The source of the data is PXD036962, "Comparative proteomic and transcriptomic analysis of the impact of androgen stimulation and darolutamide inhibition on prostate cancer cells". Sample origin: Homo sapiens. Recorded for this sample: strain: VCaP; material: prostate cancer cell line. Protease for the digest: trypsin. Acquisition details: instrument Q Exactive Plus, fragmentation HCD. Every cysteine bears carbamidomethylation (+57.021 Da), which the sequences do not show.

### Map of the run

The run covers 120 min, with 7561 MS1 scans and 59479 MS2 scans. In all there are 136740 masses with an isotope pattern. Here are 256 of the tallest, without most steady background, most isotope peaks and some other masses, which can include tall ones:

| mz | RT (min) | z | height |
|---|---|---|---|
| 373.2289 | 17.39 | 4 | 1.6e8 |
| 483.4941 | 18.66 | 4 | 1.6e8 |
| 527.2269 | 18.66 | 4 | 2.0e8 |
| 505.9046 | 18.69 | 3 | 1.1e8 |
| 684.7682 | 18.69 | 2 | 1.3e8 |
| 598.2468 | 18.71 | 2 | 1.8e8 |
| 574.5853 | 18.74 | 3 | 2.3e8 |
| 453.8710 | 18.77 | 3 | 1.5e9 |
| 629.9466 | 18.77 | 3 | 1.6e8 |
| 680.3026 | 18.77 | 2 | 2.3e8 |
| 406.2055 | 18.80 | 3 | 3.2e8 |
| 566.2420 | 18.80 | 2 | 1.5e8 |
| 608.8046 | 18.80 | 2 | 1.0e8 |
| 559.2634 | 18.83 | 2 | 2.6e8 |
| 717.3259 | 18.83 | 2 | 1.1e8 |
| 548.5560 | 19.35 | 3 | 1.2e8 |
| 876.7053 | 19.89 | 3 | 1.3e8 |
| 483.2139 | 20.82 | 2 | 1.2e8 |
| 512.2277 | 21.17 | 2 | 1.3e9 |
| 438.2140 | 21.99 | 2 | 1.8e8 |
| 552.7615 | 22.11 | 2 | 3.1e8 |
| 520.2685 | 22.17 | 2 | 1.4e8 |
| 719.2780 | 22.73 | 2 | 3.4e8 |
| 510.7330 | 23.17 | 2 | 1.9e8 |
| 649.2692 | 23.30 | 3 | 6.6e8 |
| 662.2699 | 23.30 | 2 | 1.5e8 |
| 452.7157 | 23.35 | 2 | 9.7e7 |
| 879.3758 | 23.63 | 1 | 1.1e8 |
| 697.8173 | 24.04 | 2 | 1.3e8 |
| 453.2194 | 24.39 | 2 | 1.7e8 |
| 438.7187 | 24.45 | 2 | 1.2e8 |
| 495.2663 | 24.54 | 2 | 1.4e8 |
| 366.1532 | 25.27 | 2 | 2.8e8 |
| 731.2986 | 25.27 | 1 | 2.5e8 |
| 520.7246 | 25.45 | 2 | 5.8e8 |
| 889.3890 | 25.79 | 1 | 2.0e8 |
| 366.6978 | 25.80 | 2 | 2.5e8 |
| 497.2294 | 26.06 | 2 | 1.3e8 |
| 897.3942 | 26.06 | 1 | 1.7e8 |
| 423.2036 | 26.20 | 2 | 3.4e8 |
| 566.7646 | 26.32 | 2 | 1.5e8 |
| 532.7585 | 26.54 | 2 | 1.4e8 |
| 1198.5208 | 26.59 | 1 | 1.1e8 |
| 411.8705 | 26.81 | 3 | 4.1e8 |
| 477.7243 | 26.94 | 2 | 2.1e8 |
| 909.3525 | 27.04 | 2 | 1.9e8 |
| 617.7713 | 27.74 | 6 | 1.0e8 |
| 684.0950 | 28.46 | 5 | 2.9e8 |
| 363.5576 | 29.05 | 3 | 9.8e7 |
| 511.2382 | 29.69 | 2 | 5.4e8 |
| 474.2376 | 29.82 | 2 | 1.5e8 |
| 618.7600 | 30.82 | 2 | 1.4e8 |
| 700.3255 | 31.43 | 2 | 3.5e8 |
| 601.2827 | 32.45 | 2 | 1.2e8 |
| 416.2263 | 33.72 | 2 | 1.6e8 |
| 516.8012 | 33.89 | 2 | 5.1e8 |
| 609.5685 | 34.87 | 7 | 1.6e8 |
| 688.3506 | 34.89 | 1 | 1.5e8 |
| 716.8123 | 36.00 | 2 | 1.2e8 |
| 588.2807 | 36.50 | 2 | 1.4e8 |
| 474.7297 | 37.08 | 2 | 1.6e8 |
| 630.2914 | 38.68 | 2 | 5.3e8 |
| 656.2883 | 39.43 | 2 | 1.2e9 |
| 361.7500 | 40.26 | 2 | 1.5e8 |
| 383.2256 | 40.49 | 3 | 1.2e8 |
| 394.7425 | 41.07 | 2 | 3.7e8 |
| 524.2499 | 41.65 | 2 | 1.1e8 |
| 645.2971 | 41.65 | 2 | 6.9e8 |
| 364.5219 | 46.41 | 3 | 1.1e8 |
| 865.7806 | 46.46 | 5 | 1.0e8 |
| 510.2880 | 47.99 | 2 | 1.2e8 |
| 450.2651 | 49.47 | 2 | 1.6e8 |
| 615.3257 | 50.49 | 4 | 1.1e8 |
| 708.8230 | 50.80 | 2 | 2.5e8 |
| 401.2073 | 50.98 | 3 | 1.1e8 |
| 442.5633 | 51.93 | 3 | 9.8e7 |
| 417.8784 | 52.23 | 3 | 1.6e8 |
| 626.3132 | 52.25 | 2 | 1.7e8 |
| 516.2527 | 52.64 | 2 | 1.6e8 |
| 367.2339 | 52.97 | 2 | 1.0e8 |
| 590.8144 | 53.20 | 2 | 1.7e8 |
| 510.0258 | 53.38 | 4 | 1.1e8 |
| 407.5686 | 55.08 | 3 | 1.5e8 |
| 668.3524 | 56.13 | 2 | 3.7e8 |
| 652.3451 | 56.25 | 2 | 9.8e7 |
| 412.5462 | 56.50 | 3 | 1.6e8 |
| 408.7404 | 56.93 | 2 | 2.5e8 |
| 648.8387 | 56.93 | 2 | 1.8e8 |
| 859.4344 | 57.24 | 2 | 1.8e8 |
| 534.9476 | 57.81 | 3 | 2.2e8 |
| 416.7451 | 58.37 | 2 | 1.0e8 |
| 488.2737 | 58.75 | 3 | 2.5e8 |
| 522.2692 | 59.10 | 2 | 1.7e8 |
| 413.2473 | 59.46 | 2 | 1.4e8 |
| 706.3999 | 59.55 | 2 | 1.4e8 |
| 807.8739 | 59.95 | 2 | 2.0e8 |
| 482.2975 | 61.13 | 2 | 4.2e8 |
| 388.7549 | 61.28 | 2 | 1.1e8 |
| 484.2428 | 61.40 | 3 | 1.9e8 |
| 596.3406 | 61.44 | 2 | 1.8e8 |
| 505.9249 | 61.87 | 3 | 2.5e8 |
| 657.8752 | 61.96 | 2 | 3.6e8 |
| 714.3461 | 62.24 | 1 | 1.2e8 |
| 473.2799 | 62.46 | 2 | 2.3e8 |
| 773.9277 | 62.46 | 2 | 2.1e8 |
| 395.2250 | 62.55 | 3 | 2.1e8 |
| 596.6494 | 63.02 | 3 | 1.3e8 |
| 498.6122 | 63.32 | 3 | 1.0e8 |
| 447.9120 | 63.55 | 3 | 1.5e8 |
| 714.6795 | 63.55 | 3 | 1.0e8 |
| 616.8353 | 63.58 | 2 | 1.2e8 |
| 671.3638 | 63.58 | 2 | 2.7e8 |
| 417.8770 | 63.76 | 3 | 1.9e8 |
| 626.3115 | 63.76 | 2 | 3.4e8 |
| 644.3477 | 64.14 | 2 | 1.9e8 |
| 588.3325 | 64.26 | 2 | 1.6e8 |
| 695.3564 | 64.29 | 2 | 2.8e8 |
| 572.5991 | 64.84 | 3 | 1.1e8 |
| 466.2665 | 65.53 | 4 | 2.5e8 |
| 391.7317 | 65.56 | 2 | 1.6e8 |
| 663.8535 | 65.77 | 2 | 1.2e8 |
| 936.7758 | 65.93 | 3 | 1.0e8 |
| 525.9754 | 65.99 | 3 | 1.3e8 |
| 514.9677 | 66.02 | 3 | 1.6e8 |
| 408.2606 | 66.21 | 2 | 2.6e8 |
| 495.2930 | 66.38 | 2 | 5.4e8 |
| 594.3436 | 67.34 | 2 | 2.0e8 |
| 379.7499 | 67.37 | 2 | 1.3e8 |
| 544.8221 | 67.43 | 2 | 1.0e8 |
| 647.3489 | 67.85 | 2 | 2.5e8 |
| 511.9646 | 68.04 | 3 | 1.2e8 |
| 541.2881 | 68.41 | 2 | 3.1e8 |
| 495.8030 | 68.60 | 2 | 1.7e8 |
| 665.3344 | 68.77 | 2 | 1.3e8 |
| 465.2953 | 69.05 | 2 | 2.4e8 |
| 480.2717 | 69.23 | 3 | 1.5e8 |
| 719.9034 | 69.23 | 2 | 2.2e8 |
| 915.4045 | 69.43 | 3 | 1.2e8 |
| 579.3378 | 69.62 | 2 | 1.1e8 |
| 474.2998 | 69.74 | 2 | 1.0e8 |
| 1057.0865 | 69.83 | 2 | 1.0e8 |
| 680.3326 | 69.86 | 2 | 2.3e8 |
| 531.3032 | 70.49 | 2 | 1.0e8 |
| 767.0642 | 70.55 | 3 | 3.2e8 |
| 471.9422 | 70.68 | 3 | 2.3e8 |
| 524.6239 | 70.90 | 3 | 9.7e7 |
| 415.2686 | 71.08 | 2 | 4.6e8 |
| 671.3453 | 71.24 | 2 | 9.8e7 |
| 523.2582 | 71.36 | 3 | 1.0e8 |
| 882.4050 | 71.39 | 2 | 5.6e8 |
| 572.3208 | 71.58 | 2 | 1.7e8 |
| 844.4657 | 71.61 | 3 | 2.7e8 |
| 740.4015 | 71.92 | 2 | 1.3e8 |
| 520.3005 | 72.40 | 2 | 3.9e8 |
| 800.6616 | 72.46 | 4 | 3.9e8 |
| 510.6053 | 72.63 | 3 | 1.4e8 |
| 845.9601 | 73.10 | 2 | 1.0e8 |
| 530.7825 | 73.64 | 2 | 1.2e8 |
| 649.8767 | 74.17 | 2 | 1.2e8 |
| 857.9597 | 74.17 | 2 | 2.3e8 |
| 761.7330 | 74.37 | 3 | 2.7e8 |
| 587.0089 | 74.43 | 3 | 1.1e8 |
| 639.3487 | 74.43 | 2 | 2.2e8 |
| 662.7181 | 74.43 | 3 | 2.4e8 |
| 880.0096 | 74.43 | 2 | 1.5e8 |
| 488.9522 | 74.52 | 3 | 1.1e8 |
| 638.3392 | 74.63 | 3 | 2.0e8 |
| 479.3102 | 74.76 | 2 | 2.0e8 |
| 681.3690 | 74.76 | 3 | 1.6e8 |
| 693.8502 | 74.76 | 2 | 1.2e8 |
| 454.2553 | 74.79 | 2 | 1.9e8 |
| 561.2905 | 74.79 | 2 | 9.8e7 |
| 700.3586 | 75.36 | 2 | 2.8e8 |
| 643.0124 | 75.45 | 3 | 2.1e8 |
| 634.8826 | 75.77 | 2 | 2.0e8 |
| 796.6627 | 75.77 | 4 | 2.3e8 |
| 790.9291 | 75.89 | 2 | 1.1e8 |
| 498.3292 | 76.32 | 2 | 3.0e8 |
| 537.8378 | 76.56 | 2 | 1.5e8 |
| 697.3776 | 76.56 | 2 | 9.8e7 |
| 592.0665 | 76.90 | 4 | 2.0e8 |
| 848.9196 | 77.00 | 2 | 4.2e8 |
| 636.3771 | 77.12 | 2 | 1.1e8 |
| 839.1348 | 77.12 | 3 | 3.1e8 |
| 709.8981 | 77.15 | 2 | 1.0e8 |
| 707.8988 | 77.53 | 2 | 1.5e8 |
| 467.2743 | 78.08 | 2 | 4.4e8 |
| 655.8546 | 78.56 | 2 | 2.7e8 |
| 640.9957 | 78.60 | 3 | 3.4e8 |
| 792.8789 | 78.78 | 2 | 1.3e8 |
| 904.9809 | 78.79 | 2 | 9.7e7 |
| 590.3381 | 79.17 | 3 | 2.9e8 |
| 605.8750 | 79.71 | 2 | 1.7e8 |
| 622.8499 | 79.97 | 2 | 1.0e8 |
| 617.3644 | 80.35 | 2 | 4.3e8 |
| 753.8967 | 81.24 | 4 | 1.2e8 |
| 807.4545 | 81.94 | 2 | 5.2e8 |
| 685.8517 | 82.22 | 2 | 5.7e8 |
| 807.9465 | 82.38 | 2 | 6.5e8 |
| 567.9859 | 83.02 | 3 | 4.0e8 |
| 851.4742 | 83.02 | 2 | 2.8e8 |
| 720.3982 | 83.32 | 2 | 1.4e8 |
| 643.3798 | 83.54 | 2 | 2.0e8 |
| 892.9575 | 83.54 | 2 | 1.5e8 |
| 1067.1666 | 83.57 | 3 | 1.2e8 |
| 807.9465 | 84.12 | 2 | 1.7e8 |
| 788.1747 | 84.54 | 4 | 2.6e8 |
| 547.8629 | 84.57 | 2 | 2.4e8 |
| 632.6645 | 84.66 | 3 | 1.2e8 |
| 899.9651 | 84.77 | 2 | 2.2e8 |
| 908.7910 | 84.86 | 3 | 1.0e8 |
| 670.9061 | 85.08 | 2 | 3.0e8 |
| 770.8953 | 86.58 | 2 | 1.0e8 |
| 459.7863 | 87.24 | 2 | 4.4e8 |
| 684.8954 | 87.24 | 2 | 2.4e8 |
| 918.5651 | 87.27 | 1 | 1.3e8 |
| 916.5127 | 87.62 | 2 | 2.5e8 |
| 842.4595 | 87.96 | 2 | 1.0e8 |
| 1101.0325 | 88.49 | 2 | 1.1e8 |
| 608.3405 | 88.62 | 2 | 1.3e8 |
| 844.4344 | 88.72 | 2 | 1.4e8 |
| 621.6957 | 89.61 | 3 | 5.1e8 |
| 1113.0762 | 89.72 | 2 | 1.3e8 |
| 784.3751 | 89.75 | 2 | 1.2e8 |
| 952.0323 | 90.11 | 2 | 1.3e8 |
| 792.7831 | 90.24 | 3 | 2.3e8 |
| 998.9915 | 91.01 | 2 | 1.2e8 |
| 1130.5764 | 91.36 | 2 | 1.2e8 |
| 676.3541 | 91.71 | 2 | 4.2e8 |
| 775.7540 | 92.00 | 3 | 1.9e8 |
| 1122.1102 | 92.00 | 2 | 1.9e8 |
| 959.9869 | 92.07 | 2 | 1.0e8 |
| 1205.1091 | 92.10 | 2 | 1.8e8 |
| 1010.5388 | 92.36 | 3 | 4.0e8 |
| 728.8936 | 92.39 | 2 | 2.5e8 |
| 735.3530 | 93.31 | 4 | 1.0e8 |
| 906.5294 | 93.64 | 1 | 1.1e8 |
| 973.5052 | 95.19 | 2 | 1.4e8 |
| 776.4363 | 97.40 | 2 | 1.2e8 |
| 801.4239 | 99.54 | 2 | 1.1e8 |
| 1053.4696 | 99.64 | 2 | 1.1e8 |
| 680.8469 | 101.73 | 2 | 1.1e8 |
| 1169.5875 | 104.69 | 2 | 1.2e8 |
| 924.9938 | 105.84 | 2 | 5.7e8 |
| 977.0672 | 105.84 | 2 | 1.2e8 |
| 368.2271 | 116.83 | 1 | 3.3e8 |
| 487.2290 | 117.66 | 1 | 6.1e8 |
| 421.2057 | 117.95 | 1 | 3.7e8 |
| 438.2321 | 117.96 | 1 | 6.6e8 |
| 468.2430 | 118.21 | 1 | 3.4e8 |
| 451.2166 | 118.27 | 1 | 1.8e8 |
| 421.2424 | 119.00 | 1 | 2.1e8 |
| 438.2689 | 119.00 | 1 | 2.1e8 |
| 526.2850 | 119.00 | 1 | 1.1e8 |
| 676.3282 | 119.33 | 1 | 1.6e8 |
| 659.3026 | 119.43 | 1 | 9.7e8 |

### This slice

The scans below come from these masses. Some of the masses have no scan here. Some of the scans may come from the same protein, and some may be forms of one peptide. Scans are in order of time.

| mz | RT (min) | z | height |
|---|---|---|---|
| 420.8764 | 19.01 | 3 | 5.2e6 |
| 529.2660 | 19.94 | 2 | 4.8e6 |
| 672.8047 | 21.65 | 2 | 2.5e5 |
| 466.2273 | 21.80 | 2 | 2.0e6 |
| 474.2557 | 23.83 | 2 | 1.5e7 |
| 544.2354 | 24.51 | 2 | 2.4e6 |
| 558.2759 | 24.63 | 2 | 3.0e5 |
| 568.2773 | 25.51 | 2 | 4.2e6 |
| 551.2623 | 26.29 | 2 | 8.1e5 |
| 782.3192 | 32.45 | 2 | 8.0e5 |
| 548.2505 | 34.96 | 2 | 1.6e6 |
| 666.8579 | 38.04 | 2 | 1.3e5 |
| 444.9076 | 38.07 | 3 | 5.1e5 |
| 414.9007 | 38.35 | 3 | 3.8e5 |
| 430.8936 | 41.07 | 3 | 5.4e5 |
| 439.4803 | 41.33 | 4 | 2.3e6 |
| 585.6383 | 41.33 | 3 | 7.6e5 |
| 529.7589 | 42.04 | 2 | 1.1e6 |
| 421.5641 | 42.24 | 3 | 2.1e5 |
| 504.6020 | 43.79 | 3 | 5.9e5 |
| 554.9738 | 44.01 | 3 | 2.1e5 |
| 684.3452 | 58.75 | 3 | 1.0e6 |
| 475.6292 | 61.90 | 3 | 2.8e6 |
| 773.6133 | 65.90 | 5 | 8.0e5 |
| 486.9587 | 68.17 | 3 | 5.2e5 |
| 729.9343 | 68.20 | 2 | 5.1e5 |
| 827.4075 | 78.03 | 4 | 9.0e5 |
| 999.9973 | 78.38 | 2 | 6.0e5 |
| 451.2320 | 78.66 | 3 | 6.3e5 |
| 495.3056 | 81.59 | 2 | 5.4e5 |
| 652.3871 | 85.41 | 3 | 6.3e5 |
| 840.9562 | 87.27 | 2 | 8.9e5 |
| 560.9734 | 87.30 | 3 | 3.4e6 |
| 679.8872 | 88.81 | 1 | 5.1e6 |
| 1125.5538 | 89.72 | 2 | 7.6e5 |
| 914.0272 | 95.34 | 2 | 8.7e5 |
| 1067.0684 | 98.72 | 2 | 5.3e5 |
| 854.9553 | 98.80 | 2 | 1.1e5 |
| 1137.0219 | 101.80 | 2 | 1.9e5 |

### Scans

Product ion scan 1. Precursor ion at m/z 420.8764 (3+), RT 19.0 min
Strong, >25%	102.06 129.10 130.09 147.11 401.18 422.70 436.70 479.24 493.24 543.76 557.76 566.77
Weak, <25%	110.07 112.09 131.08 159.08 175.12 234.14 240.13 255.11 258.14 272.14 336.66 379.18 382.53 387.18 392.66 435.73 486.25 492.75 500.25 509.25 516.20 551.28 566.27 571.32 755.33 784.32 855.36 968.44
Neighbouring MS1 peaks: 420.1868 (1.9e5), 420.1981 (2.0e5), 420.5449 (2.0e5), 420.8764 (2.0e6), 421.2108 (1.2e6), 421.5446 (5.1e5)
Ions assigned: {"147.11": "y1 +K", "382.53": "y9³⁺", "272.14": "b2 +DR", "401.18": "b3 +E", "516.20": "b4 +D", "336.66": "b5²⁺ +R", "436.70": "b7²⁺ +EA", "493.24": "b8²⁺ +L", "557.76": "b9²⁺ +E", "129.10": "y1-H2O", "130.09": "y1-NH3", "258.14": "y2-H2O", "255.11": "b2-NH3", "784.32": "b6-NH3", "392.66": "b6-NH3²⁺", "855.36": "b7-NH3", "968.44": "b8-NH3", "102.06": "E immonium", "112.09": "R-NH3 immonium"}
Sequence: DREDREALEK (99%)
Protein: Microfibrillar-associated protein 1 (MFAP1, P55081)

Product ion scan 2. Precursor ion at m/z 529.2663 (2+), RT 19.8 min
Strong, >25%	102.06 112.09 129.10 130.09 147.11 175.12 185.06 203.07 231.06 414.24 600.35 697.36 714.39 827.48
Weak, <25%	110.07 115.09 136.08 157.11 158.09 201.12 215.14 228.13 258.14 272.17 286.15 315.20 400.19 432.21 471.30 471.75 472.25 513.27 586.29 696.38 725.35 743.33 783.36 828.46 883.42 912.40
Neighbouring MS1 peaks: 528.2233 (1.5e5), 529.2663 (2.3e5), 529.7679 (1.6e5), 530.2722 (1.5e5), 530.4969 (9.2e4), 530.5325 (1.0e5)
Ions assigned: {"147.11": "y1 +K", "315.20": "y3 +PA", "471.30": "y4 +R", "600.35": "y5 +E", "714.39": "y6 +N", "827.48": "y7 +L", "414.24": "y7²⁺", "471.75": "y8²⁺ +D", "231.06": "b2 +DD", "743.33": "b6", "129.10": "y1-H2O", "130.09": "y1-NH3", "201.12": "y2-NH3", "696.38": "y6-H2O", "697.36": "y6-NH3", "203.07": "a2", "228.13": "LN internal", "286.15": "ER internal", "102.06": "E immonium", "112.09": "R-NH3 immonium"}
Sequence: DDLNERPAK (99%)
Protein: Transcriptional repressor NF-X1 (NFX1, Q12986)

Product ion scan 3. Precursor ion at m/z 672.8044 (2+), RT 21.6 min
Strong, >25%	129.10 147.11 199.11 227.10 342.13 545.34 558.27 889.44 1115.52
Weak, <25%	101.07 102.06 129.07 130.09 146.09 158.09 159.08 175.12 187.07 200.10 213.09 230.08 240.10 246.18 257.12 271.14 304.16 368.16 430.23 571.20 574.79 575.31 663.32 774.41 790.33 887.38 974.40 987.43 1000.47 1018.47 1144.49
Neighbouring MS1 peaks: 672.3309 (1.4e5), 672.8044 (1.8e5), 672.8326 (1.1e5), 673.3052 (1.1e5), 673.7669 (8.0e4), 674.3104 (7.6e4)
Ions assigned: {"147.11": "y1 +K", "545.34": "y4 +IRE", "774.41": "y6 +ND", "889.44": "y7 +D", "1018.47": "y8 +E", "558.27": "y9²⁺ +P", "230.08": "b3 +GGD", "571.20": "b6 +PED", "129.10": "y1-H2O", "130.09": "y1-NH3", "1000.47": "y8-H2O", "199.11": "PE-CO internal", "213.09": "DP internal", "227.10": "PE internal", "342.13": "DPE internal", "102.06": "E immonium"}
Sequence: GGDPEDNDIREK (99%)
Protein: Mannosyl-oligosaccharide 1,2-alpha-mannosidase IB (MAN1A2, O60476)

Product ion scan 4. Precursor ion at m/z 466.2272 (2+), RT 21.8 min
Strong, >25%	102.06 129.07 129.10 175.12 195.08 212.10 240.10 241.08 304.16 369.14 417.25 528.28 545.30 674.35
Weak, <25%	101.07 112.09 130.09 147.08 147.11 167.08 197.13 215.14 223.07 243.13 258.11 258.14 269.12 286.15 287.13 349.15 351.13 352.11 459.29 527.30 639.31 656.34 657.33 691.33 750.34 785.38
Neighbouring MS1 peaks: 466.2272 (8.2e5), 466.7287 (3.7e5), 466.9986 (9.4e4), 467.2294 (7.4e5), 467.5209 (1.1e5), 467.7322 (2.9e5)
Ions assigned: {"175.12": "y1 +R", "304.16": "y2 +E", "417.25": "y3 +L", "545.30": "y4 +Q", "674.35": "y5 +E", "258.11": "b2 +EQ", "286.15": "y2-H2O", "287.13": "y2-NH3", "527.30": "y4-H2O", "528.28": "y4-NH3", "656.34": "y5-H2O", "785.38": "y6-NH3", "240.10": "b2-H2O", "241.08": "b2-NH3", "369.14": "b3-H2O", "102.06": "a1", "215.14": "LE-CO internal", "243.13": "LE internal", "101.07": "Q immonium", "112.09": "R-NH3 immonium"}
Sequence: EQEQLER (99%)
Protein: Protein enabled homolog (ENAH, Q8N8S7) (or a close relative)

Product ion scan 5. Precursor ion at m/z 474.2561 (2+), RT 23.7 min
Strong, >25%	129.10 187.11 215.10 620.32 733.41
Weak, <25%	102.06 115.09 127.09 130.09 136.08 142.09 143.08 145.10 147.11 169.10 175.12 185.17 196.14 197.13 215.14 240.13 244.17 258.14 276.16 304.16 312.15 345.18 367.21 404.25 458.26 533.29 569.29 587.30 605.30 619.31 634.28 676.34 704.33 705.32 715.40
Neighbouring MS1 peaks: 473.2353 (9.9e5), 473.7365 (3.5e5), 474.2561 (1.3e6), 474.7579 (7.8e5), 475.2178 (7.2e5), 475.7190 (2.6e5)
Ions assigned: {"147.11": "y1 +K", "276.16": "y2 +E", "404.25": "y3 +K", "533.29": "y4 +E", "620.32": "y5 +S", "733.41": "y6 +L", "367.21": "y6²⁺", "215.10": "b2 +DV", "129.10": "y1-H2O", "130.09": "y1-NH3", "258.14": "y2-H2O", "715.40": "y6-H2O", "187.11": "a2", "345.18": "SEK internal", "458.26": "LSEK internal", "102.06": "E immonium"}
Sequence: DVLSEKEK (99%)
Protein: Regulation of nuclear pre-mRNA domain-containing protein 1B (RPRD1B, Q9NQG5)

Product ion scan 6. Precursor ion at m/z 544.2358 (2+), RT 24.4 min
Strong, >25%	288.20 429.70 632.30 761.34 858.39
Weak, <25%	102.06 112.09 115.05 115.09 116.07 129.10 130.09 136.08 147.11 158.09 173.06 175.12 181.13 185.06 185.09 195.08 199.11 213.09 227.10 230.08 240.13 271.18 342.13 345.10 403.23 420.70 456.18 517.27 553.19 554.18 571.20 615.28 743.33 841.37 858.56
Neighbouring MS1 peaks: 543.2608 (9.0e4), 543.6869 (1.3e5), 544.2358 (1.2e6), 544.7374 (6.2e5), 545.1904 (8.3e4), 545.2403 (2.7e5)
Relative to scan 3, this peptide measures about 257.14 Da lighter. Recurring here: scan 3's b3 and b6. Shifted by that mass, divided by the ion's charge: scan 3's y4 to 288.20 (y2 here), y6 to 517.27 (y4 here), y7 to 632.30 (y5 here), y8 to 761.34 (y6 here), y9²⁺ to 429.70 (y7²⁺ here).
Ions assigned: {"175.12": "y1 +R", "288.20": "y2 +I", "403.23": "y3 +D", "517.27": "y4 +N", "632.30": "y5 +D", "761.34": "y6 +E", "858.39": "y7 +P", "429.70": "y7²⁺", "115.05": "b2 +GG", "230.08": "b3 +D", "456.18": "b5 +PE", "571.20": "b6 +D", "158.09": "y1-NH3", "271.18": "y2-NH3", "615.28": "y5-NH3", "743.33": "y6-H2O", "841.37": "y7-NH3", "420.70": "y7-H2O²⁺", "553.19": "b6-H2O", "173.06": "GD internal", "185.09": "DP-CO internal", "199.11": "PE-CO internal", "213.09": "DP internal", "227.10": "PE internal", "342.13": "DPE internal", "345.10": "DND internal", "102.06": "E immonium", "112.09": "R-NH3 immonium"}
Sequence: GGDPEDNDIR (99%)
Protein: Mannosyl-oligosaccharide 1,2-alpha-mannosidase IB (MAN1A2, O60476)

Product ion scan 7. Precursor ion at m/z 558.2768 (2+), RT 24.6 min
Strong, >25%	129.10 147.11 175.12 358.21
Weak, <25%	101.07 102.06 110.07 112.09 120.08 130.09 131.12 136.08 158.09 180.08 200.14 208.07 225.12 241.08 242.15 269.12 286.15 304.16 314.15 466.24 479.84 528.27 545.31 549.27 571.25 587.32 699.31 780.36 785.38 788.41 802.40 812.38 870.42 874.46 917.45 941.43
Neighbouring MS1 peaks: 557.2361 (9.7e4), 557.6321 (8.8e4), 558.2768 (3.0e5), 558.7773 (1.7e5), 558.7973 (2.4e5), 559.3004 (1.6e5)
Ions assigned: {"175.12": "y1 +R", "304.16": "y2 +E", "545.31": "y4 +QL", "802.40": "y6 +QE", "314.15": "b2 +[+27.9949]-ER", "571.25": "b4 +QE", "699.31": "b5 +Q", "812.38": "b6 +L", "941.43": "b7 +E", "158.09": "y1-NH3", "785.38": "y6-NH3", "549.27": "precursor-H2O²⁺", "101.07": "Q immonium", "102.06": "E immonium", "112.09": "R-NH3 immonium"}
Sequence: [+27.9949]-ERQEQLER (60%)
Protein: Protein enabled homolog (ENAH, Q8N8S7), if the peptide is right

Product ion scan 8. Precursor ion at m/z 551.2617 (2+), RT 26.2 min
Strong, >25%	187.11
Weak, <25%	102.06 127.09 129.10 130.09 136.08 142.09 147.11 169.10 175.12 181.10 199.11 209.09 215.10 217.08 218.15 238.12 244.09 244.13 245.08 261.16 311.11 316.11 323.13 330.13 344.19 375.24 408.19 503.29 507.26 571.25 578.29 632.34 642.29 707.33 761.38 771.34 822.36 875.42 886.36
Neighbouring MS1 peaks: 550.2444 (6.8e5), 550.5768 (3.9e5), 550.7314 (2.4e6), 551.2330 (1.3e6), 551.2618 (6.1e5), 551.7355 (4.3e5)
Ions assigned: {"175.12": "y1 +R", "375.24": "y3 +SL", "503.29": "y4 +Q", "632.34": "y5 +E", "761.38": "y6 +E", "875.42": "y7 +N", "209.09": "b2-H2O", "323.13": "b3-H2O", "102.06": "a1", "199.11": "a2"}
Sequence: EPNEEQSLR (99%)
Protein: TBC1 domain family member 30 (TBC1D30, Q9Y2I9)
Looks chimeric with: DVDEAYM[+15.9949]NK, 2+, precursor 550.73. Ions: y1 147.11, b2 215.10, y2 261.16, b3 330.13, y3 408.19, y4 571.25, y5 642.29, y6 771.34, y7 886.36

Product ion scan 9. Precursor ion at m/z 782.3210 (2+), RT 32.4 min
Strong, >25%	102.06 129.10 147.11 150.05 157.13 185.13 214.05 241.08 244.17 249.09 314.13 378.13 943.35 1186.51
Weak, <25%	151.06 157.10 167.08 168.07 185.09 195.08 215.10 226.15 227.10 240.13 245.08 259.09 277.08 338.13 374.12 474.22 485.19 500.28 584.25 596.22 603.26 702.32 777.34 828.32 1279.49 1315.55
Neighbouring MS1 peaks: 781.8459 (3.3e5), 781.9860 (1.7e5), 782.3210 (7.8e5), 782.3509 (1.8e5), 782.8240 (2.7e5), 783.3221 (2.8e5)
Ions assigned: {"147.11": "y1 +K", "244.17": "y2 +P", "474.22": "y4 +DD", "603.26": "y5 +E", "702.32": "y6 +V", "1186.51": "y10", "1315.55": "y11 +E", "249.09": "b2 +TM[+15.9949]", "378.13": "b3 +E", "129.10": "y1-H2O", "226.15": "y2-H2O", "185.09": "b2-CH4SO", "314.13": "b3-CH4SO", "485.19": "EPEE internal", "584.25": "PEEEV internal", "102.06": "E immonium"}
Sequence: TM[+15.9949]EPEEEVEDDPK (99%)
Protein: T-box transcription factor TBX3 (TBX3, O15119)

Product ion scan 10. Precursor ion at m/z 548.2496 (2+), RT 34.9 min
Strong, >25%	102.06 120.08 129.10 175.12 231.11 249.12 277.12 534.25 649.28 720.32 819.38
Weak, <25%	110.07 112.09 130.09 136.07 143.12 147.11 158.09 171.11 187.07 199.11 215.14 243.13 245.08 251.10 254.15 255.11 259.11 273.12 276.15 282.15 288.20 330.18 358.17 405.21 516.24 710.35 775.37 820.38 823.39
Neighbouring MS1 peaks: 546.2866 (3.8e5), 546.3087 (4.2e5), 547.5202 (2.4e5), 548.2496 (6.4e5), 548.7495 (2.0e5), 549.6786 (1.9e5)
Ions assigned: {"175.12": "y1 +R", "405.21": "y3 +TE", "534.25": "y4 +E", "649.28": "y5 +D", "720.32": "y6 +A", "819.38": "y7 +V", "277.12": "b2 +EF", "158.09": "y1-NH3", "516.24": "y4-H2O", "259.11": "b2-H2O", "358.17": "b3-H2O", "102.06": "a1", "249.12": "a2", "143.12": "VA-CO internal", "171.11": "VA internal", "187.07": "AD internal", "245.08": "DE internal", "112.09": "R-NH3 immonium", "120.08": "F immonium"}
Sequence: EFVADETER (99%)
Protein: Ribosomal protein S6 kinase alpha-5 (RPS6KA5, O75582)

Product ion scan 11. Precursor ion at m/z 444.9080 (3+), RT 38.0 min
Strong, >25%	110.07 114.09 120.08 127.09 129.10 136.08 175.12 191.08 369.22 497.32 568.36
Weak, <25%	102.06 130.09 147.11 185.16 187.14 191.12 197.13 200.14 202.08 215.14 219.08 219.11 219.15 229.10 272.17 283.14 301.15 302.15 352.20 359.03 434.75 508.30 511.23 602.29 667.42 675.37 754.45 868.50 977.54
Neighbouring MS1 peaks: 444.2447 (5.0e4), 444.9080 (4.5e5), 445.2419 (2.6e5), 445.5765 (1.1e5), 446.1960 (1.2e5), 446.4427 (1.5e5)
Ions assigned: {"175.12": "y1 +R", "272.17": "y2 +P", "369.22": "y3 +P", "497.32": "y4 +K", "568.36": "y5 +A", "667.42": "y6 +V", "754.45": "y7 +S", "868.50": "y8 +N", "434.75": "y8²⁺", "219.08": "b2 +M[+15.9949]A", "352.20": "y3-NH3", "302.15": "b3-CH4SO", "602.29": "b6-CH4SO", "191.08": "a2", "191.12": "AF-CO internal", "200.14": "AK internal", "202.08": "NS internal", "219.11": "AF internal", "283.14": "VNS-H2O internal", "301.15": "VNS internal", "120.08": "F immonium"}
Sequence: M[+15.9949]AFVNSVAKPPR (99%)
Protein: Elongin-A (ELOA, Q14241)

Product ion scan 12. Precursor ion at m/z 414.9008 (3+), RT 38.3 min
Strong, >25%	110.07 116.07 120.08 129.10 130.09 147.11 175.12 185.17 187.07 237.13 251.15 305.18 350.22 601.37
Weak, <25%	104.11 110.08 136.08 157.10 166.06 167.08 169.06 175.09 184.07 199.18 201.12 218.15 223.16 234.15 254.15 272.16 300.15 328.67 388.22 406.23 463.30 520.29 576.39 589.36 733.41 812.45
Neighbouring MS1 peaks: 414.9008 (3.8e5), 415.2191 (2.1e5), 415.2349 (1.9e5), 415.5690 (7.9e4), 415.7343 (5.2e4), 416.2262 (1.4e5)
Ions assigned: {"147.11": "y1 +K", "218.15": "y2 +A", "305.18": "y3 +S", "406.23": "y4 +T", "350.22": "b3 +IVH", "463.30": "b4 +I", "576.39": "b5 +L", "129.10": "y1-H2O", "130.09": "y1-NH3", "201.12": "y2-NH3", "388.22": "y4-H2O", "185.17": "a2", "110.07": "H immonium"}
Sequence: IVHILNM[+15.9949]TSAK (99%)
Protein: Inhibitor of nuclear factor kappa-B kinase subunit alpha (CHUK, O15111)

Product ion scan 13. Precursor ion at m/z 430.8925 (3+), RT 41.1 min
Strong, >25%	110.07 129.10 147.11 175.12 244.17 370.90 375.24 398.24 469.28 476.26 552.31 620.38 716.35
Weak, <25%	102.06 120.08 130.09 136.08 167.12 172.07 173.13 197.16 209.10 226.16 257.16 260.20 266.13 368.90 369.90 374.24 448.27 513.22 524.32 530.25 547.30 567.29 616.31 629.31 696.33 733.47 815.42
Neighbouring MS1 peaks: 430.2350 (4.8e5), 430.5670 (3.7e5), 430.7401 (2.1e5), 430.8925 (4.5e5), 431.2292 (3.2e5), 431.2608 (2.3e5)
Ions assigned: {"175.12": "y1 +R", "530.25": "y3 +W[+31.9898]H", "629.31": "y4 +V", "716.35": "y5 +S", "815.42": "y6 +V", "209.10": "b2 +HA", "266.13": "b3 +G", "476.26": "b5 +PI", "513.22": "y3-NH3", "448.27": "a5", "110.07": "H immonium"}
Sequence: HAGPIVSVW[+31.9898]HR (90%)
Protein: Regulation of nuclear pre-mRNA domain-containing protein 1B (RPRD1B, Q9NQG5)

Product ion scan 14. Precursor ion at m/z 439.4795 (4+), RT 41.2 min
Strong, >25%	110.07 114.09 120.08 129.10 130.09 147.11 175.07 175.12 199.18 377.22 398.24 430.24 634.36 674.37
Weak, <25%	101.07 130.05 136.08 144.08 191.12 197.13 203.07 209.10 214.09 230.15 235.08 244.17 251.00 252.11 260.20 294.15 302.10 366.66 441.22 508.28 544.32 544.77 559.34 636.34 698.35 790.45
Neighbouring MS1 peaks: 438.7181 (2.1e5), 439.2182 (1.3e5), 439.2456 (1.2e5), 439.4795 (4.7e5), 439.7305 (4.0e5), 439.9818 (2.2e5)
Ions assigned: {"147.11": "y1 +K", "294.15": "y2 +M[+15.9949]", "441.22": "y3 +F", "698.35": "y6 +SGI", "129.10": "y1-H2O", "130.09": "y1-NH3", "230.15": "y2-CH4SO", "377.22": "y3-CH4SO", "634.36": "y6-CH4SO", "790.45": "y8-CH4SO", "199.18": "a2", "110.07": "H immonium", "120.08": "F immonium"}
Sequence: IINHAAGSHGVSGIFM[+15.9949]K (90%)
Protein: Endoplasmic reticulum-Golgi intermediate compartment protein 2 (ERGIC2, Q96RQ1)

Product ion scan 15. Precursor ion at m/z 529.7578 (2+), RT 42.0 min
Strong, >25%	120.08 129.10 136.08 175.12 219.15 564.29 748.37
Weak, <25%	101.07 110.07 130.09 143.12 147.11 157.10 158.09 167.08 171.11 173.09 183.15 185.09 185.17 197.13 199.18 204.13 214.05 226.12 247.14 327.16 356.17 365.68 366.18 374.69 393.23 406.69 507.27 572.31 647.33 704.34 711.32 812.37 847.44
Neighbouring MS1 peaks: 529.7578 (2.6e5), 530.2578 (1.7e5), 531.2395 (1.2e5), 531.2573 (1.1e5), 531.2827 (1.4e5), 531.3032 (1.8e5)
Ions assigned: {"175.12": "y1 +R", "393.23": "y3 +FA", "507.27": "y4 +N", "564.29": "y5 +G", "711.32": "y6 +M[+15.9949]", "356.17": "y6²⁺", "812.37": "y7 +T", "406.69": "y7²⁺", "247.14": "b2 +FV", "158.09": "y1-NH3", "647.33": "y6-CH4SO", "748.37": "y7-CH4SO", "374.69": "y7-CH4SO²⁺", "847.44": "y8-CH4SO", "219.15": "a2", "120.08": "F immonium"}
Sequence: FVTM[+15.9949]GNFAR (99%)
Protein: Dynein axonemal assembly factor 10 (DNAAF10, Q96MX6)

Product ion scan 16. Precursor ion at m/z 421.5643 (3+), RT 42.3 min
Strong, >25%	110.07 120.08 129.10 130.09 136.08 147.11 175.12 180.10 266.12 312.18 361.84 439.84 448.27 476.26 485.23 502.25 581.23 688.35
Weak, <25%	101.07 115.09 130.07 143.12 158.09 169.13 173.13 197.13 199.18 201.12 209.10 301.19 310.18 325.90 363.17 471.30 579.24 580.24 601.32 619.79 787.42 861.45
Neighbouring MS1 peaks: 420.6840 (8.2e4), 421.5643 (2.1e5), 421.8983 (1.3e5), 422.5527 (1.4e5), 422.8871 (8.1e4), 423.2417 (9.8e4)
Against scan 13, the neutral mass is about 27.98 Da lighter. The peaks in common include that scan's b2, b3, b5 and y1. Shifted by that mass: that scan's y4 to 601.32, y5 to 688.35, y6 to 787.42.
Ions assigned: {"175.12": "y1 +R", "312.18": "y2 +H", "502.25": "y3 +W[+3.9949]", "601.32": "y4 +V", "688.35": "y5 +S", "787.42": "y6 +V", "209.10": "b2 +HA", "266.12": "b3 +G", "363.17": "b4 +P", "476.26": "b5 +I", "158.09": "y1-NH3", "485.23": "y3-NH3", "448.27": "a5", "110.07": "H immonium"}
Sequence: HAGPIVSVW[+3.9949]HR (90%)
Protein: Regulation of nuclear pre-mRNA domain-containing protein 1B (RPRD1B, Q9NQG5)

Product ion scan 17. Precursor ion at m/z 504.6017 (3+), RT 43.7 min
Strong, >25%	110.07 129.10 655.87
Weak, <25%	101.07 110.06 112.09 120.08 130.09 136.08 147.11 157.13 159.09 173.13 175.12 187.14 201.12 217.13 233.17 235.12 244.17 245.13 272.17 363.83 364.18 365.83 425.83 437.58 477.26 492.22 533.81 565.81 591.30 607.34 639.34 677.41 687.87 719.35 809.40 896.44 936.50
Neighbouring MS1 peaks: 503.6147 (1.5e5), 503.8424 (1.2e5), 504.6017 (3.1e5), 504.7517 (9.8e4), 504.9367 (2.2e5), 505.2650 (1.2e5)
Ions assigned: {"175.12": "y1 +R", "272.17": "y2 +P", "565.81": "y9²⁺", "639.34": "y10²⁺ +F", "687.87": "y11²⁺ +P", "235.12": "b2 +HP", "533.81": "y9-CH4SO²⁺", "607.34": "y10-CH4SO²⁺", "655.87": "y11-CH4SO²⁺", "364.18": "b3-H2O", "477.26": "b4-H2O", "591.30": "b5-H2O", "217.13": "PF-CO internal", "245.13": "PF internal", "110.07": "H immonium", "112.09": "R-NH3 immonium", "120.08": "F immonium"}
Sequence: HPFLNLNTM[+15.9949]RPR (90%)
Protein: T-box transcription factor TBX3 (TBX3, O15119)

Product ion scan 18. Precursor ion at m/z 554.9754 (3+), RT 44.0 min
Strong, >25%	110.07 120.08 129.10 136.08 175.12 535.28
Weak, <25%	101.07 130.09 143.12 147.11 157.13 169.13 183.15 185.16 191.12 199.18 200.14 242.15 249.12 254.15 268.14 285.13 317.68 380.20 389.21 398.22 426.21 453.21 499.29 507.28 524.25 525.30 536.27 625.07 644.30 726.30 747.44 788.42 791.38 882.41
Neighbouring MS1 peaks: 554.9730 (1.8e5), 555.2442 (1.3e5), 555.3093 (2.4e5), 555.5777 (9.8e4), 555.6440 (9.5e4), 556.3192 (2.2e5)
Ions assigned: {"147.11": "y1 +K", "389.21": "y3 +NQ", "788.42": "y7", "285.13": "b2 +HF", "398.22": "b3 +I", "535.28": "b4 +H", "268.14": "b4²⁺", "317.68": "b5²⁺ +V", "747.44": "b6 +L", "129.10": "y1-H2O", "130.09": "y1-NH3", "380.20": "b3-H2O", "507.28": "a4", "242.15": "LQ internal", "101.07": "Q immonium", "110.07": "H immonium", "120.08": "F immonium"}
Sequence: HFIHVLQTGQINQK (99%)
Protein: Small subunit processome component 20 homolog (UTP20, O75691)

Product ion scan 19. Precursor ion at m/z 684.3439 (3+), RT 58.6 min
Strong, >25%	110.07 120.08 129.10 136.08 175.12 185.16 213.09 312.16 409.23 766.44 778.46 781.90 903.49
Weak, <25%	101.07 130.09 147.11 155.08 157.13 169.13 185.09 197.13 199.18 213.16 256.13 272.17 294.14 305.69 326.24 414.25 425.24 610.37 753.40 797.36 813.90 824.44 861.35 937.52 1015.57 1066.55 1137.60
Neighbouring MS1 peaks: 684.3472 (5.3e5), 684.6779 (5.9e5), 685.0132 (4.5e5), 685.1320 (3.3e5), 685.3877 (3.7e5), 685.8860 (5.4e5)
Ions assigned: {"175.12": "y1 +R", "409.23": "y3 +PH", "766.44": "y6 +PFL", "903.49": "y7 +H", "1066.55": "y8 +Y", "1137.60": "y9 +A", "813.90": "y14²⁺", "213.09": "b2 +DP", "312.16": "b3 +V", "425.24": "b4 +I", "781.90": "y14-CH4SO²⁺", "294.14": "b3-H2O", "185.09": "a2", "155.08": "PG internal", "169.13": "PV-CO internal", "185.16": "VI-CO internal", "197.13": "PV internal", "213.16": "VI internal", "256.13": "PGT internal", "110.07": "H immonium", "120.08": "F immonium", "136.08": "Y immonium"}
Sequence: DPVIPGTSM[+15.9949]AYHPFLPHR (99%)
Protein: T-box transcription factor TBX3 (TBX3, O15119)

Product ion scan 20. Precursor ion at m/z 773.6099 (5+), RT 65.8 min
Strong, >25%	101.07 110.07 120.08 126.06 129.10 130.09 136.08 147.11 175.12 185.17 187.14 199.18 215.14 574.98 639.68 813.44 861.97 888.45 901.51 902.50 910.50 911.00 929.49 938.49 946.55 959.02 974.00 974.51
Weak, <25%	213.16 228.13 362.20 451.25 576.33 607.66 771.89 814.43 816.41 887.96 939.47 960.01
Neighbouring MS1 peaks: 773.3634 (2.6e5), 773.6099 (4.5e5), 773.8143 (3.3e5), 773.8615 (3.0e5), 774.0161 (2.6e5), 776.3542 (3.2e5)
Ions assigned: {"147.11": "y1 +K", "362.20": "y3 +SQ", "576.33": "y5 +TI", "901.51": "y8 +PLD", "451.25": "y8²⁺", "813.44": "y15²⁺", "861.97": "y16²⁺ +P", "574.98": "y16³⁺", "910.50": "y17²⁺ +P", "959.02": "y18²⁺ +P", "639.68": "y18³⁺", "887.96": "b16²⁺", "938.49": "b17²⁺ +T", "974.00": "b18²⁺ +A", "129.10": "y1-H2O", "130.09": "y1-NH3", "814.43": "b15-H2O²⁺", "929.49": "b17-H2O²⁺", "187.14": "TI-CO internal", "215.14": "TI internal", "101.07": "Q immonium", "110.07": "H immonium", "888.45": "b16²⁺ 13C", "911.00": "y17²⁺ 13C", "974.51": "b18²⁺ 13C"}
Sequence: TTIPHALLTWRPNSGETAPPPPSPVSEKPLDTISQK at M+1 (75%); TTIPHALLTWRPN[+0.9840]SGETAPPPPSPVSEKPLDTISQK (10%)
Protein: Brefeldin A-inhibited guanine nucleotide-exchange protein 1 (ARFGEF1, Q9Y6D6)

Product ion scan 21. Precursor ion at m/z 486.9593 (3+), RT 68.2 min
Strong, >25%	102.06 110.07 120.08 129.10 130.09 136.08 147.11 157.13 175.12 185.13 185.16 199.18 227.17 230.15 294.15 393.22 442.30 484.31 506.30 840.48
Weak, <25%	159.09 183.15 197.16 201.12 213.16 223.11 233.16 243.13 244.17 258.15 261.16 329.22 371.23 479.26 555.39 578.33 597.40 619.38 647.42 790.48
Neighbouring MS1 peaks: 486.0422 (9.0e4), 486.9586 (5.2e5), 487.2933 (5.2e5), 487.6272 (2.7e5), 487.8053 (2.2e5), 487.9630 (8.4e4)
Ions assigned: {"147.11": "y1 +K", "294.15": "y2 +M[+15.9949]", "393.22": "y3 +V", "506.30": "y4 +L", "619.38": "y5 +I", "258.15": "b2 +KE", "371.23": "b3 +L", "484.31": "b4 +I", "597.40": "b5 +I", "840.48": "b7 +NE", "129.10": "y1-H2O", "130.09": "y1-NH3", "329.22": "y3-CH4SO", "442.30": "y4-CH4SO", "555.39": "y5-CH4SO", "230.15": "a2", "102.06": "E immonium"}
Sequence: KELIINEILVM[+15.9949]K (99%)
Protein: Serine/threonine-protein kinase PAK 2 (PAK2, Q13177)

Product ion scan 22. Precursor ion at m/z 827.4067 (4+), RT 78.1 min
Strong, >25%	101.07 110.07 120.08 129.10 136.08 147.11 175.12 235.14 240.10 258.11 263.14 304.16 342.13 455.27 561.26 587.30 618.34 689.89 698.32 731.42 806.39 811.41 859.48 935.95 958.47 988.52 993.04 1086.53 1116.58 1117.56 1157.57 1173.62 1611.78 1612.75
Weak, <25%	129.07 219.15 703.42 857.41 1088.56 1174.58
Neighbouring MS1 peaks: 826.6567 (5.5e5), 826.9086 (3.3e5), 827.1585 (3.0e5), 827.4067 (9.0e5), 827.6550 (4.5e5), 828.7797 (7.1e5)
Ions assigned: {"175.12": "y1 +R", "304.16": "y2 +E", "561.26": "y4 +QE", "698.32": "y5 +H", "811.41": "y6 +L", "958.47": "y7 +F", "1086.53": "y8 +Q", "1157.57": "y9 +A", "1611.78": "y13", "806.39": "y13²⁺", "935.95": "y16²⁺ +GTT", "455.27": "b4", "618.34": "b5 +Y", "731.42": "b6 +L", "859.48": "b7 +Q", "988.52": "b8 +E", "1116.58": "b9 +Q", "587.30": "b10²⁺ +G", "703.42": "a6", "240.10": "QE-H2O internal", "258.11": "QE internal", "342.13": "PED internal", "101.07": "Q immonium", "110.07": "H immonium", "120.08": "F immonium", "136.08": "Y immonium"}
Sequence: RGIQYLQEQGM[+15.9949]LGTTPEDIAQFLHQEER at M+3 (90%); RGIQYLQEQ[+0.9840]GM[+15.9949]LGTTPEDIAQFLHQEER at M+2 (5%)
Protein: Brefeldin A-inhibited guanine nucleotide-exchange protein 1 (ARFGEF1, Q9Y6D6)

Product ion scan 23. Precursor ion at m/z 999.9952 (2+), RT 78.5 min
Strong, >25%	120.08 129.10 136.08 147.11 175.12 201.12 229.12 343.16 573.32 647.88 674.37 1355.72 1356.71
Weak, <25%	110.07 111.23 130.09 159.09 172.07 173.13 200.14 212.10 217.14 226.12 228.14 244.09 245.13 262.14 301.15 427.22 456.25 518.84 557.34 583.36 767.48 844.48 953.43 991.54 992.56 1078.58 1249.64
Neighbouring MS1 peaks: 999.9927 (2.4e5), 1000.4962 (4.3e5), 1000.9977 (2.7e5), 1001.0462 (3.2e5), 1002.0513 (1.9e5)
Ions assigned: {"147.11": "y1 +K", "262.14": "y2 +D", "573.32": "y5 +PTL", "674.37": "y6 +T", "844.48": "y8 +GI", "991.54": "y9 +F", "1078.58": "y10 +S", "1249.64": "y12 +GN", "229.12": "b2 +VE", "343.16": "b3 +N", "456.25": "b4 +L", "129.10": "y1-H2O", "130.09": "y1-NH3", "201.12": "a2", "172.07": "GN internal", "200.14": "NL-CO internal", "228.14": "NL internal", "244.09": "EN internal", "427.22": "PTLD internal", "120.08": "F immonium"}
Sequence: VENLFM[+15.9949]GNSFGITPTLDK (99%)
Protein: Rap guanine nucleotide exchange factor 6 (RAPGEF6, Q8TEU7)

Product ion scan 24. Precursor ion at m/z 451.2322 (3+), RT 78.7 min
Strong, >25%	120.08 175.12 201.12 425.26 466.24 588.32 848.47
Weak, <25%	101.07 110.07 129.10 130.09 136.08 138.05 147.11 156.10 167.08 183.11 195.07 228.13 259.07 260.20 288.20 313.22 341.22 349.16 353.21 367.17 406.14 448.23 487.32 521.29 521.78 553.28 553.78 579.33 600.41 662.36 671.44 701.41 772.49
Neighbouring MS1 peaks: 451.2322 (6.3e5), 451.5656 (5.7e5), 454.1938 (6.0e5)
Ions assigned: {"175.12": "y1 +R", "288.20": "y2 +L", "425.26": "y3 +H", "588.32": "y4 +Y", "701.41": "y5 +L", "848.47": "y6 +F", "553.78": "y8-NH3²⁺", "201.12": "a2", "101.07": "Q immonium", "110.07": "H immonium", "120.08": "F immonium", "136.08": "Y immonium"}
Sequence: DLQM[+15.9949]FLYHLR (99%)
Protein: Solute carrier family 12 member 7 (SLC12A7, Q9Y666)
Looks chimeric with: HGATVLTALGGILK, 3+, precursor 450.94. Ions: y1 147.11, y2 260.20, b4 367.17, b5 466.24, y5 487.32, b6 579.33, y6 600.41, y7 671.44, y8 772.49

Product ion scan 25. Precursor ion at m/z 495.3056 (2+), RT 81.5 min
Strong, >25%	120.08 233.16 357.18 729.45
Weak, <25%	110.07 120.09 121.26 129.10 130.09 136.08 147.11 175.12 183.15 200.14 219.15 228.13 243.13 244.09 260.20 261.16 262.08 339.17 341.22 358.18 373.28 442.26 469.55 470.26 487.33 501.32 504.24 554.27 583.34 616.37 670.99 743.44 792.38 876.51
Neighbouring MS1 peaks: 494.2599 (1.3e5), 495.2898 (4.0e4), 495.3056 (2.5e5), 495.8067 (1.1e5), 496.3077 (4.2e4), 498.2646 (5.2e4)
Ions assigned: {"147.11": "y1 +K", "260.20": "y2 +I", "373.28": "y3 +L", "487.33": "y4 +N", "616.37": "y5 +E", "729.45": "y6 +L", "876.51": "y7 +F", "261.16": "b2 +LF", "129.10": "y1-H2O", "130.09": "y1-NH3", "233.16": "a2", "200.14": "NL-CO internal", "228.13": "NL internal", "243.13": "LE internal", "244.09": "EN internal", "339.17": "LEN-H2O internal", "341.22": "NLI internal", "357.18": "LEN internal", "470.26": "LENL internal", "504.24": "FLEN internal", "120.08": "F immonium"}
Sequence: LFLENLIK (99%)
Protein: Diacylglycerol O-acyltransferase 1 (DGAT1, O75907)

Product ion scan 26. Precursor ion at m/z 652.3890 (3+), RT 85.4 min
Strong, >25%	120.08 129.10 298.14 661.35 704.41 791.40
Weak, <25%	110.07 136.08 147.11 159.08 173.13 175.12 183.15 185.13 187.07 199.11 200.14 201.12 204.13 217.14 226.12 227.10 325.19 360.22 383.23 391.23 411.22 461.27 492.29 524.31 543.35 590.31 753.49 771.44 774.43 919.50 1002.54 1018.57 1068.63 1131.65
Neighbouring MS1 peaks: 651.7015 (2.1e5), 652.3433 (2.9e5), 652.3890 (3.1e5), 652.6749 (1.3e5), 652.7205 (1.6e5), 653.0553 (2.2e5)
Ions assigned: {"147.11": "y1 +K", "204.13": "y2 +G", "360.22": "y4 +GV", "461.27": "y5 +T", "590.31": "y6 +E", "661.35": "y7 +A", "774.43": "y8 +L", "1002.54": "y10 +DI", "543.35": "b5", "753.49": "b7 +PI", "1068.63": "b10 +TVD", "129.10": "y1-H2O"}
Sequence: KLSTLPITVDILAETGVGK (90%)
Protein: Elongin-A (ELOA, Q14241)

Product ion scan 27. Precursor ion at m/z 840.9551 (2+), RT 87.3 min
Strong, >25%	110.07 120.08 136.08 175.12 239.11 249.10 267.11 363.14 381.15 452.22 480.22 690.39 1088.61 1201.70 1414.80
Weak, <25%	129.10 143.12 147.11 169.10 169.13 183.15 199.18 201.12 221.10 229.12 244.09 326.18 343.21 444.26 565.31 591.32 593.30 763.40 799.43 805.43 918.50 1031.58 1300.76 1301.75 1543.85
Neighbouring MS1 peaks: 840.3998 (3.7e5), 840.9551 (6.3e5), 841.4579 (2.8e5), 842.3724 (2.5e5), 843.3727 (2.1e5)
Ions assigned: {"175.12": "y1 +R", "343.21": "y3 +PA", "444.26": "y4 +T", "591.32": "y5 +F", "690.39": "y6 +V", "805.43": "y7 +D", "918.50": "y8 +L", "1031.58": "y9 +L", "1088.61": "y10 +G", "1201.70": "y11 +I", "1300.76": "y12 +V", "1414.80": "y13 +N", "1543.85": "y14 +E", "267.11": "b2 +HE", "381.15": "b3 +N", "480.22": "b4 +V", "593.30": "b5 +I", "763.40": "b7 +GL", "326.18": "y3-NH3", "249.10": "b2-H2O", "363.14": "b3-H2O", "239.11": "a2", "452.22": "a4", "565.31": "a5", "169.10": "PA internal", "201.12": "LD-CO internal", "229.12": "LD internal", "244.09": "EN internal", "110.07": "H immonium", "120.08": "F immonium"}
Sequence: HENVIGLLDVFTPAR (99%)
Protein: Mitogen-activated protein kinase 14 (MAPK14, Q16539)

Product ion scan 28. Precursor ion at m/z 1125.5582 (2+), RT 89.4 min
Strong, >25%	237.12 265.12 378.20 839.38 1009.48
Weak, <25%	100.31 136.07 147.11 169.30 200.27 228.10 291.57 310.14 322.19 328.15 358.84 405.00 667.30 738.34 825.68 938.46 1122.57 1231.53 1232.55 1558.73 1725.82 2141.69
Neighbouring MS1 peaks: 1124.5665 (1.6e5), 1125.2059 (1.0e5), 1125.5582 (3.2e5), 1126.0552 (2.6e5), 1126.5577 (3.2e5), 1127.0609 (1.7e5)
Ions assigned: {"147.11": "y1 +K", "667.30": "y5", "738.34": "y6 +A", "839.38": "y7 +T", "938.46": "y8 +V", "1009.48": "y9 +A", "1122.57": "y10 +I", "1725.82": "y15", "265.12": "b2 +TY", "378.20": "b3 +L", "237.12": "a2", "310.14": "PET-H2O internal", "328.15": "PET internal", "136.07": "Y immonium"}
Sequence: TYLFPETEFIAVTAYQNDK (90%)
Protein: T-box transcription factor TBX3 (TBX3, O15119)

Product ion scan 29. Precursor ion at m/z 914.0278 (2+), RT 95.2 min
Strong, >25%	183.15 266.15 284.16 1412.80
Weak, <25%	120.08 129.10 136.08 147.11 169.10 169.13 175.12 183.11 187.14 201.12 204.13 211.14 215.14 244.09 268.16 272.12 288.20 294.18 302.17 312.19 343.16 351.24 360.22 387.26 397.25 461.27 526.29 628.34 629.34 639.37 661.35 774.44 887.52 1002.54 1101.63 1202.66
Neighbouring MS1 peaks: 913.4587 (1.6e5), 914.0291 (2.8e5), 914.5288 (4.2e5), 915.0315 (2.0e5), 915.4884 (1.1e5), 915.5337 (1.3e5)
Compared with scan 26, this peptide measures about 128.10 Da lighter. Shared peaks include that scan's y1, y2, y4, y5, y7, y8 and y10.
Ions assigned: {"147.11": "y1 +K", "204.13": "y2 +G", "360.22": "y4 +GV", "461.27": "y5 +T", "661.35": "y7 +AE", "774.44": "y8 +L", "887.52": "y9 +I", "1002.54": "y10 +D", "1202.66": "y12 +TV", "1412.80": "y14 +PI", "201.12": "b2 +LS", "302.17": "b3 +T", "129.10": "y1-H2O", "183.11": "b2-H2O", "284.16": "b3-H2O", "183.15": "LP-CO internal", "187.14": "TL-CO internal", "211.14": "LP internal", "215.14": "TL internal", "294.18": "TLP-H2O internal", "312.19": "TLP internal", "526.29": "PITVD internal", "639.37": "PITVDI internal"}
Sequence: LSTLPITVDILAETGVGK (99%)
Protein: Elongin-A (ELOA, Q14241)

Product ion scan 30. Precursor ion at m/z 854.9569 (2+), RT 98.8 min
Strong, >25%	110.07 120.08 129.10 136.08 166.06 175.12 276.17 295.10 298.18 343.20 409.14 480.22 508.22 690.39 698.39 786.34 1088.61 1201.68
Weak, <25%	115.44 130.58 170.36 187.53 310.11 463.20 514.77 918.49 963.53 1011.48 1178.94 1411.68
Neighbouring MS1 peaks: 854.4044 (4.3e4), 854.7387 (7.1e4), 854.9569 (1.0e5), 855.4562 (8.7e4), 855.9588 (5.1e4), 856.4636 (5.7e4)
Compared with scan 27, this peptide measures about 28.00 Da heavier. Recurring here: scan 27's y1, y3, y6, y8, y10 and y11. Shifted by that mass: that scan's b4 to 508.22.
Ions assigned: {"175.12": "y1 +R", "343.20": "y3 +PA", "690.39": "y6 +VFT", "918.49": "y8 +LD", "1088.61": "y10 +GL", "1201.68": "y11 +I", "166.06": "b1 +[+27.9949]-H", "295.10": "b2 +E", "409.14": "b3 +N", "508.22": "b4 +V", "480.22": "a4", "110.07": "H immonium", "120.08": "F immonium"}
Sequence: [+27.9949]-HENVIGLLDVFTPAR (90%)
Protein: Mitogen-activated protein kinase 14 (MAPK14, Q16539)

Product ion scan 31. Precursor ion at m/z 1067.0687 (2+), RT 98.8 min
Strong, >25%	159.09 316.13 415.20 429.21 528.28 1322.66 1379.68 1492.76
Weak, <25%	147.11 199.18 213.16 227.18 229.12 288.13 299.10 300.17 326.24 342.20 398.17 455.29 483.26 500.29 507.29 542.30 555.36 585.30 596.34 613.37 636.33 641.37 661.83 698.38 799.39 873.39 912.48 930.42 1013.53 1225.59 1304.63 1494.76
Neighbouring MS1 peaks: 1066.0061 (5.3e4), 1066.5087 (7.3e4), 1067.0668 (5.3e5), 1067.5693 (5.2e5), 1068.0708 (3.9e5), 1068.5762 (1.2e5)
Ions assigned: {"147.11": "y1 +K", "507.29": "y5", "636.33": "y6 +E", "799.39": "y7 +Y", "912.48": "y8 +L", "1013.53": "y9 +T", "1322.66": "y12 +PPD", "661.83": "y12²⁺", "1379.68": "y13 +G", "1492.76": "y14 +I", "316.13": "b2 +WE", "415.20": "b3 +V", "528.28": "b4 +L", "641.37": "b5 +I", "288.13": "a2", "500.29": "a4", "613.37": "a5", "199.18": "LI-CO internal", "213.16": "VL internal", "227.18": "LI internal", "229.12": "EV internal", "326.24": "VLI internal", "342.20": "EVL internal", "455.29": "EVLI internal", "159.09": "W immonium"}
Sequence: WEVLIIGPPDTLYEGGVFK (99%)
Protein: Ubiquitin-conjugating enzyme E2 G1 (UBE2G1, P62253)

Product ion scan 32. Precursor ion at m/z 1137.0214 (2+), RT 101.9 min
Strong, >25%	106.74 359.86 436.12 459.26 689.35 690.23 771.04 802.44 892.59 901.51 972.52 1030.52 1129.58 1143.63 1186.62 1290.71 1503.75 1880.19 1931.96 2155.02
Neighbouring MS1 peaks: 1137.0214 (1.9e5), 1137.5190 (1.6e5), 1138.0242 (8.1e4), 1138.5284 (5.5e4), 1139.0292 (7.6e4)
Ions assigned: {"459.26": "y4", "689.35": "y6 +TE", "802.44": "y7 +L", "901.51": "y8 +V", "1143.63": "y10 +LE", "1290.71": "y11 +F", "690.23": "b6-NH3"}
Sequence: QGDENYM[+15.9949]EFLEVLTEGLNR (90%)
Protein: Solute carrier family 12 member 7 (SLC12A7, Q9Y666)

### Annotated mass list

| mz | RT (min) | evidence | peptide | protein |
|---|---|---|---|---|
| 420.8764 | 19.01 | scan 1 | DREDREALEK | MFAP1 |
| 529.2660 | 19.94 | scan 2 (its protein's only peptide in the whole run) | DDLNERPAK | NFX1 (rests on one peptide) |
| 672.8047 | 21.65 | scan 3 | GGDPEDNDIREK | MAN1A2 |
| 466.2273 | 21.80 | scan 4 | EQEQLER | ENAH (or a close relative) |
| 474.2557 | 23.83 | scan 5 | DVLSEKEK | RPRD1B |
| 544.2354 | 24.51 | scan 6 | GGDPEDNDIR | MAN1A2 |
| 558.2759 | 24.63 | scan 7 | [+27.9949]-ERQEQLER (uncertain) | ENAH, if the peptide is right |
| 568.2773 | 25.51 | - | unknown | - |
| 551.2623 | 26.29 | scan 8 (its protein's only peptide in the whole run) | EPNEEQSLR | TBC1D30 (rests on one peptide) |
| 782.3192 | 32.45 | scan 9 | TM[+15.9949]EPEEEVEDDPK | TBX3 |
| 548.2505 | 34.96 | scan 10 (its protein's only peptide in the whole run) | EFVADETER | RPS6KA5 (rests on one peptide) |
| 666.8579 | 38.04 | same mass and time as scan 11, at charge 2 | M[+15.9949]AFVNSVAKPPR | ELOA |
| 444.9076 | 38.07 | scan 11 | M[+15.9949]AFVNSVAKPPR | ELOA |
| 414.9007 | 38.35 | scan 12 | IVHILNM[+15.9949]TSAK | CHUK |
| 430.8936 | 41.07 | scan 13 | HAGPIVSVW[+31.9898]HR | RPRD1B |
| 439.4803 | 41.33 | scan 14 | IINHAAGSHGVSGIFM[+15.9949]K | ERGIC2 |
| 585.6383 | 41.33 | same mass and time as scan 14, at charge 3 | IINHAAGSHGVSGIFM[+15.9949]K | ERGIC2 |
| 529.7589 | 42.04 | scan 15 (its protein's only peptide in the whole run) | FVTM[+15.9949]GNFAR | DNAAF10 (rests on one peptide) |
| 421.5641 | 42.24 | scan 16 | HAGPIVSVW[+3.9949]HR | RPRD1B |
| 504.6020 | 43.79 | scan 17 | HPFLNLNTM[+15.9949]RPR | TBX3 |
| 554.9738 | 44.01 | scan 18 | HFIHVLQTGQINQK | UTP20 |
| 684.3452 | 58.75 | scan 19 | DPVIPGTSM[+15.9949]AYHPFLPHR | TBX3 |
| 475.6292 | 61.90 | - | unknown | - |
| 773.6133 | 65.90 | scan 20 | TTIPHALLTWRPNSGETAPPPPSPVSEKPLDTISQK at M+1 (uncertain) | ARFGEF1 |
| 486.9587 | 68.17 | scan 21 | KELIINEILVM[+15.9949]K | PAK2 |
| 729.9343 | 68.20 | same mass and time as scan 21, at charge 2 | KELIINEILVM[+15.9949]K | PAK2 |
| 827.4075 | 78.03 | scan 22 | RGIQYLQEQGM[+15.9949]LGTTPEDIAQFLHQEER at M+3 | ARFGEF1 |
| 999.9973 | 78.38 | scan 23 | VENLFM[+15.9949]GNSFGITPTLDK | RAPGEF6 |
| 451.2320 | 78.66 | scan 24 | DLQM[+15.9949]FLYHLR | SLC12A7 |
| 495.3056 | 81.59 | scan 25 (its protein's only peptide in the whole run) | LFLENLIK | DGAT1 (rests on one peptide) |
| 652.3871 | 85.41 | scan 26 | KLSTLPITVDILAETGVGK | ELOA |
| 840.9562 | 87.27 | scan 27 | HENVIGLLDVFTPAR | MAPK14 |
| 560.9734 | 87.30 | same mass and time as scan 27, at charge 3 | HENVIGLLDVFTPAR | MAPK14 |
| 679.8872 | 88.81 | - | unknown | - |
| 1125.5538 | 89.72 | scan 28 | TYLFPETEFIAVTAYQNDK | TBX3 |
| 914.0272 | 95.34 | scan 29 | LSTLPITVDILAETGVGK | ELOA |
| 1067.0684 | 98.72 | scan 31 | WEVLIIGPPDTLYEGGVFK | UBE2G1 |
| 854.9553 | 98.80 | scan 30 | [+27.9949]-HENVIGLLDVFTPAR | MAPK14 |
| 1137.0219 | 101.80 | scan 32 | QGDENYM[+15.9949]EFLEVLTEGLNR | SLC12A7 |

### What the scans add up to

- Scans 3 and 6: 2 peptides of Mannosyl-oligosaccharide 1,2-alpha-mannosidase IB (MAN1A2, O60476). These scans cover residues 169-180 of its 641 residues.
- Scans 5, 13 and 16: 2 peptides of Regulation of nuclear pre-mRNA domain-containing protein 1B (RPRD1B, Q9NQG5). These scans cover residues 36-46 and 267-274 of its 326 residues.
- Scans 9, 17, 19 and 28: 4 peptides of T-box transcription factor TBX3 (TBX3, O15119). These scans cover residues 7-24, 92-104, 270-288 and 626-637 of its 743 residues.
- Scans 11, 26 and 29: 3 peptides of Elongin-A (ELOA, Q14241). These scans cover residues 32-50 and 663-674 of its 772 residues.
- Scans 20 and 22: 2 peptides of Brefeldin A-inhibited guanine nucleotide-exchange protein 1 (ARFGEF1, Q9Y6D6). These scans cover residues 715-742 and 1533-1568 of its 1849 residues.
- Scans 24 and 32: 2 peptides of Solute carrier family 12 member 7 (SLC12A7, Q9Y666). These scans cover residues 894-903 and 1049-1067 of its 1083 residues.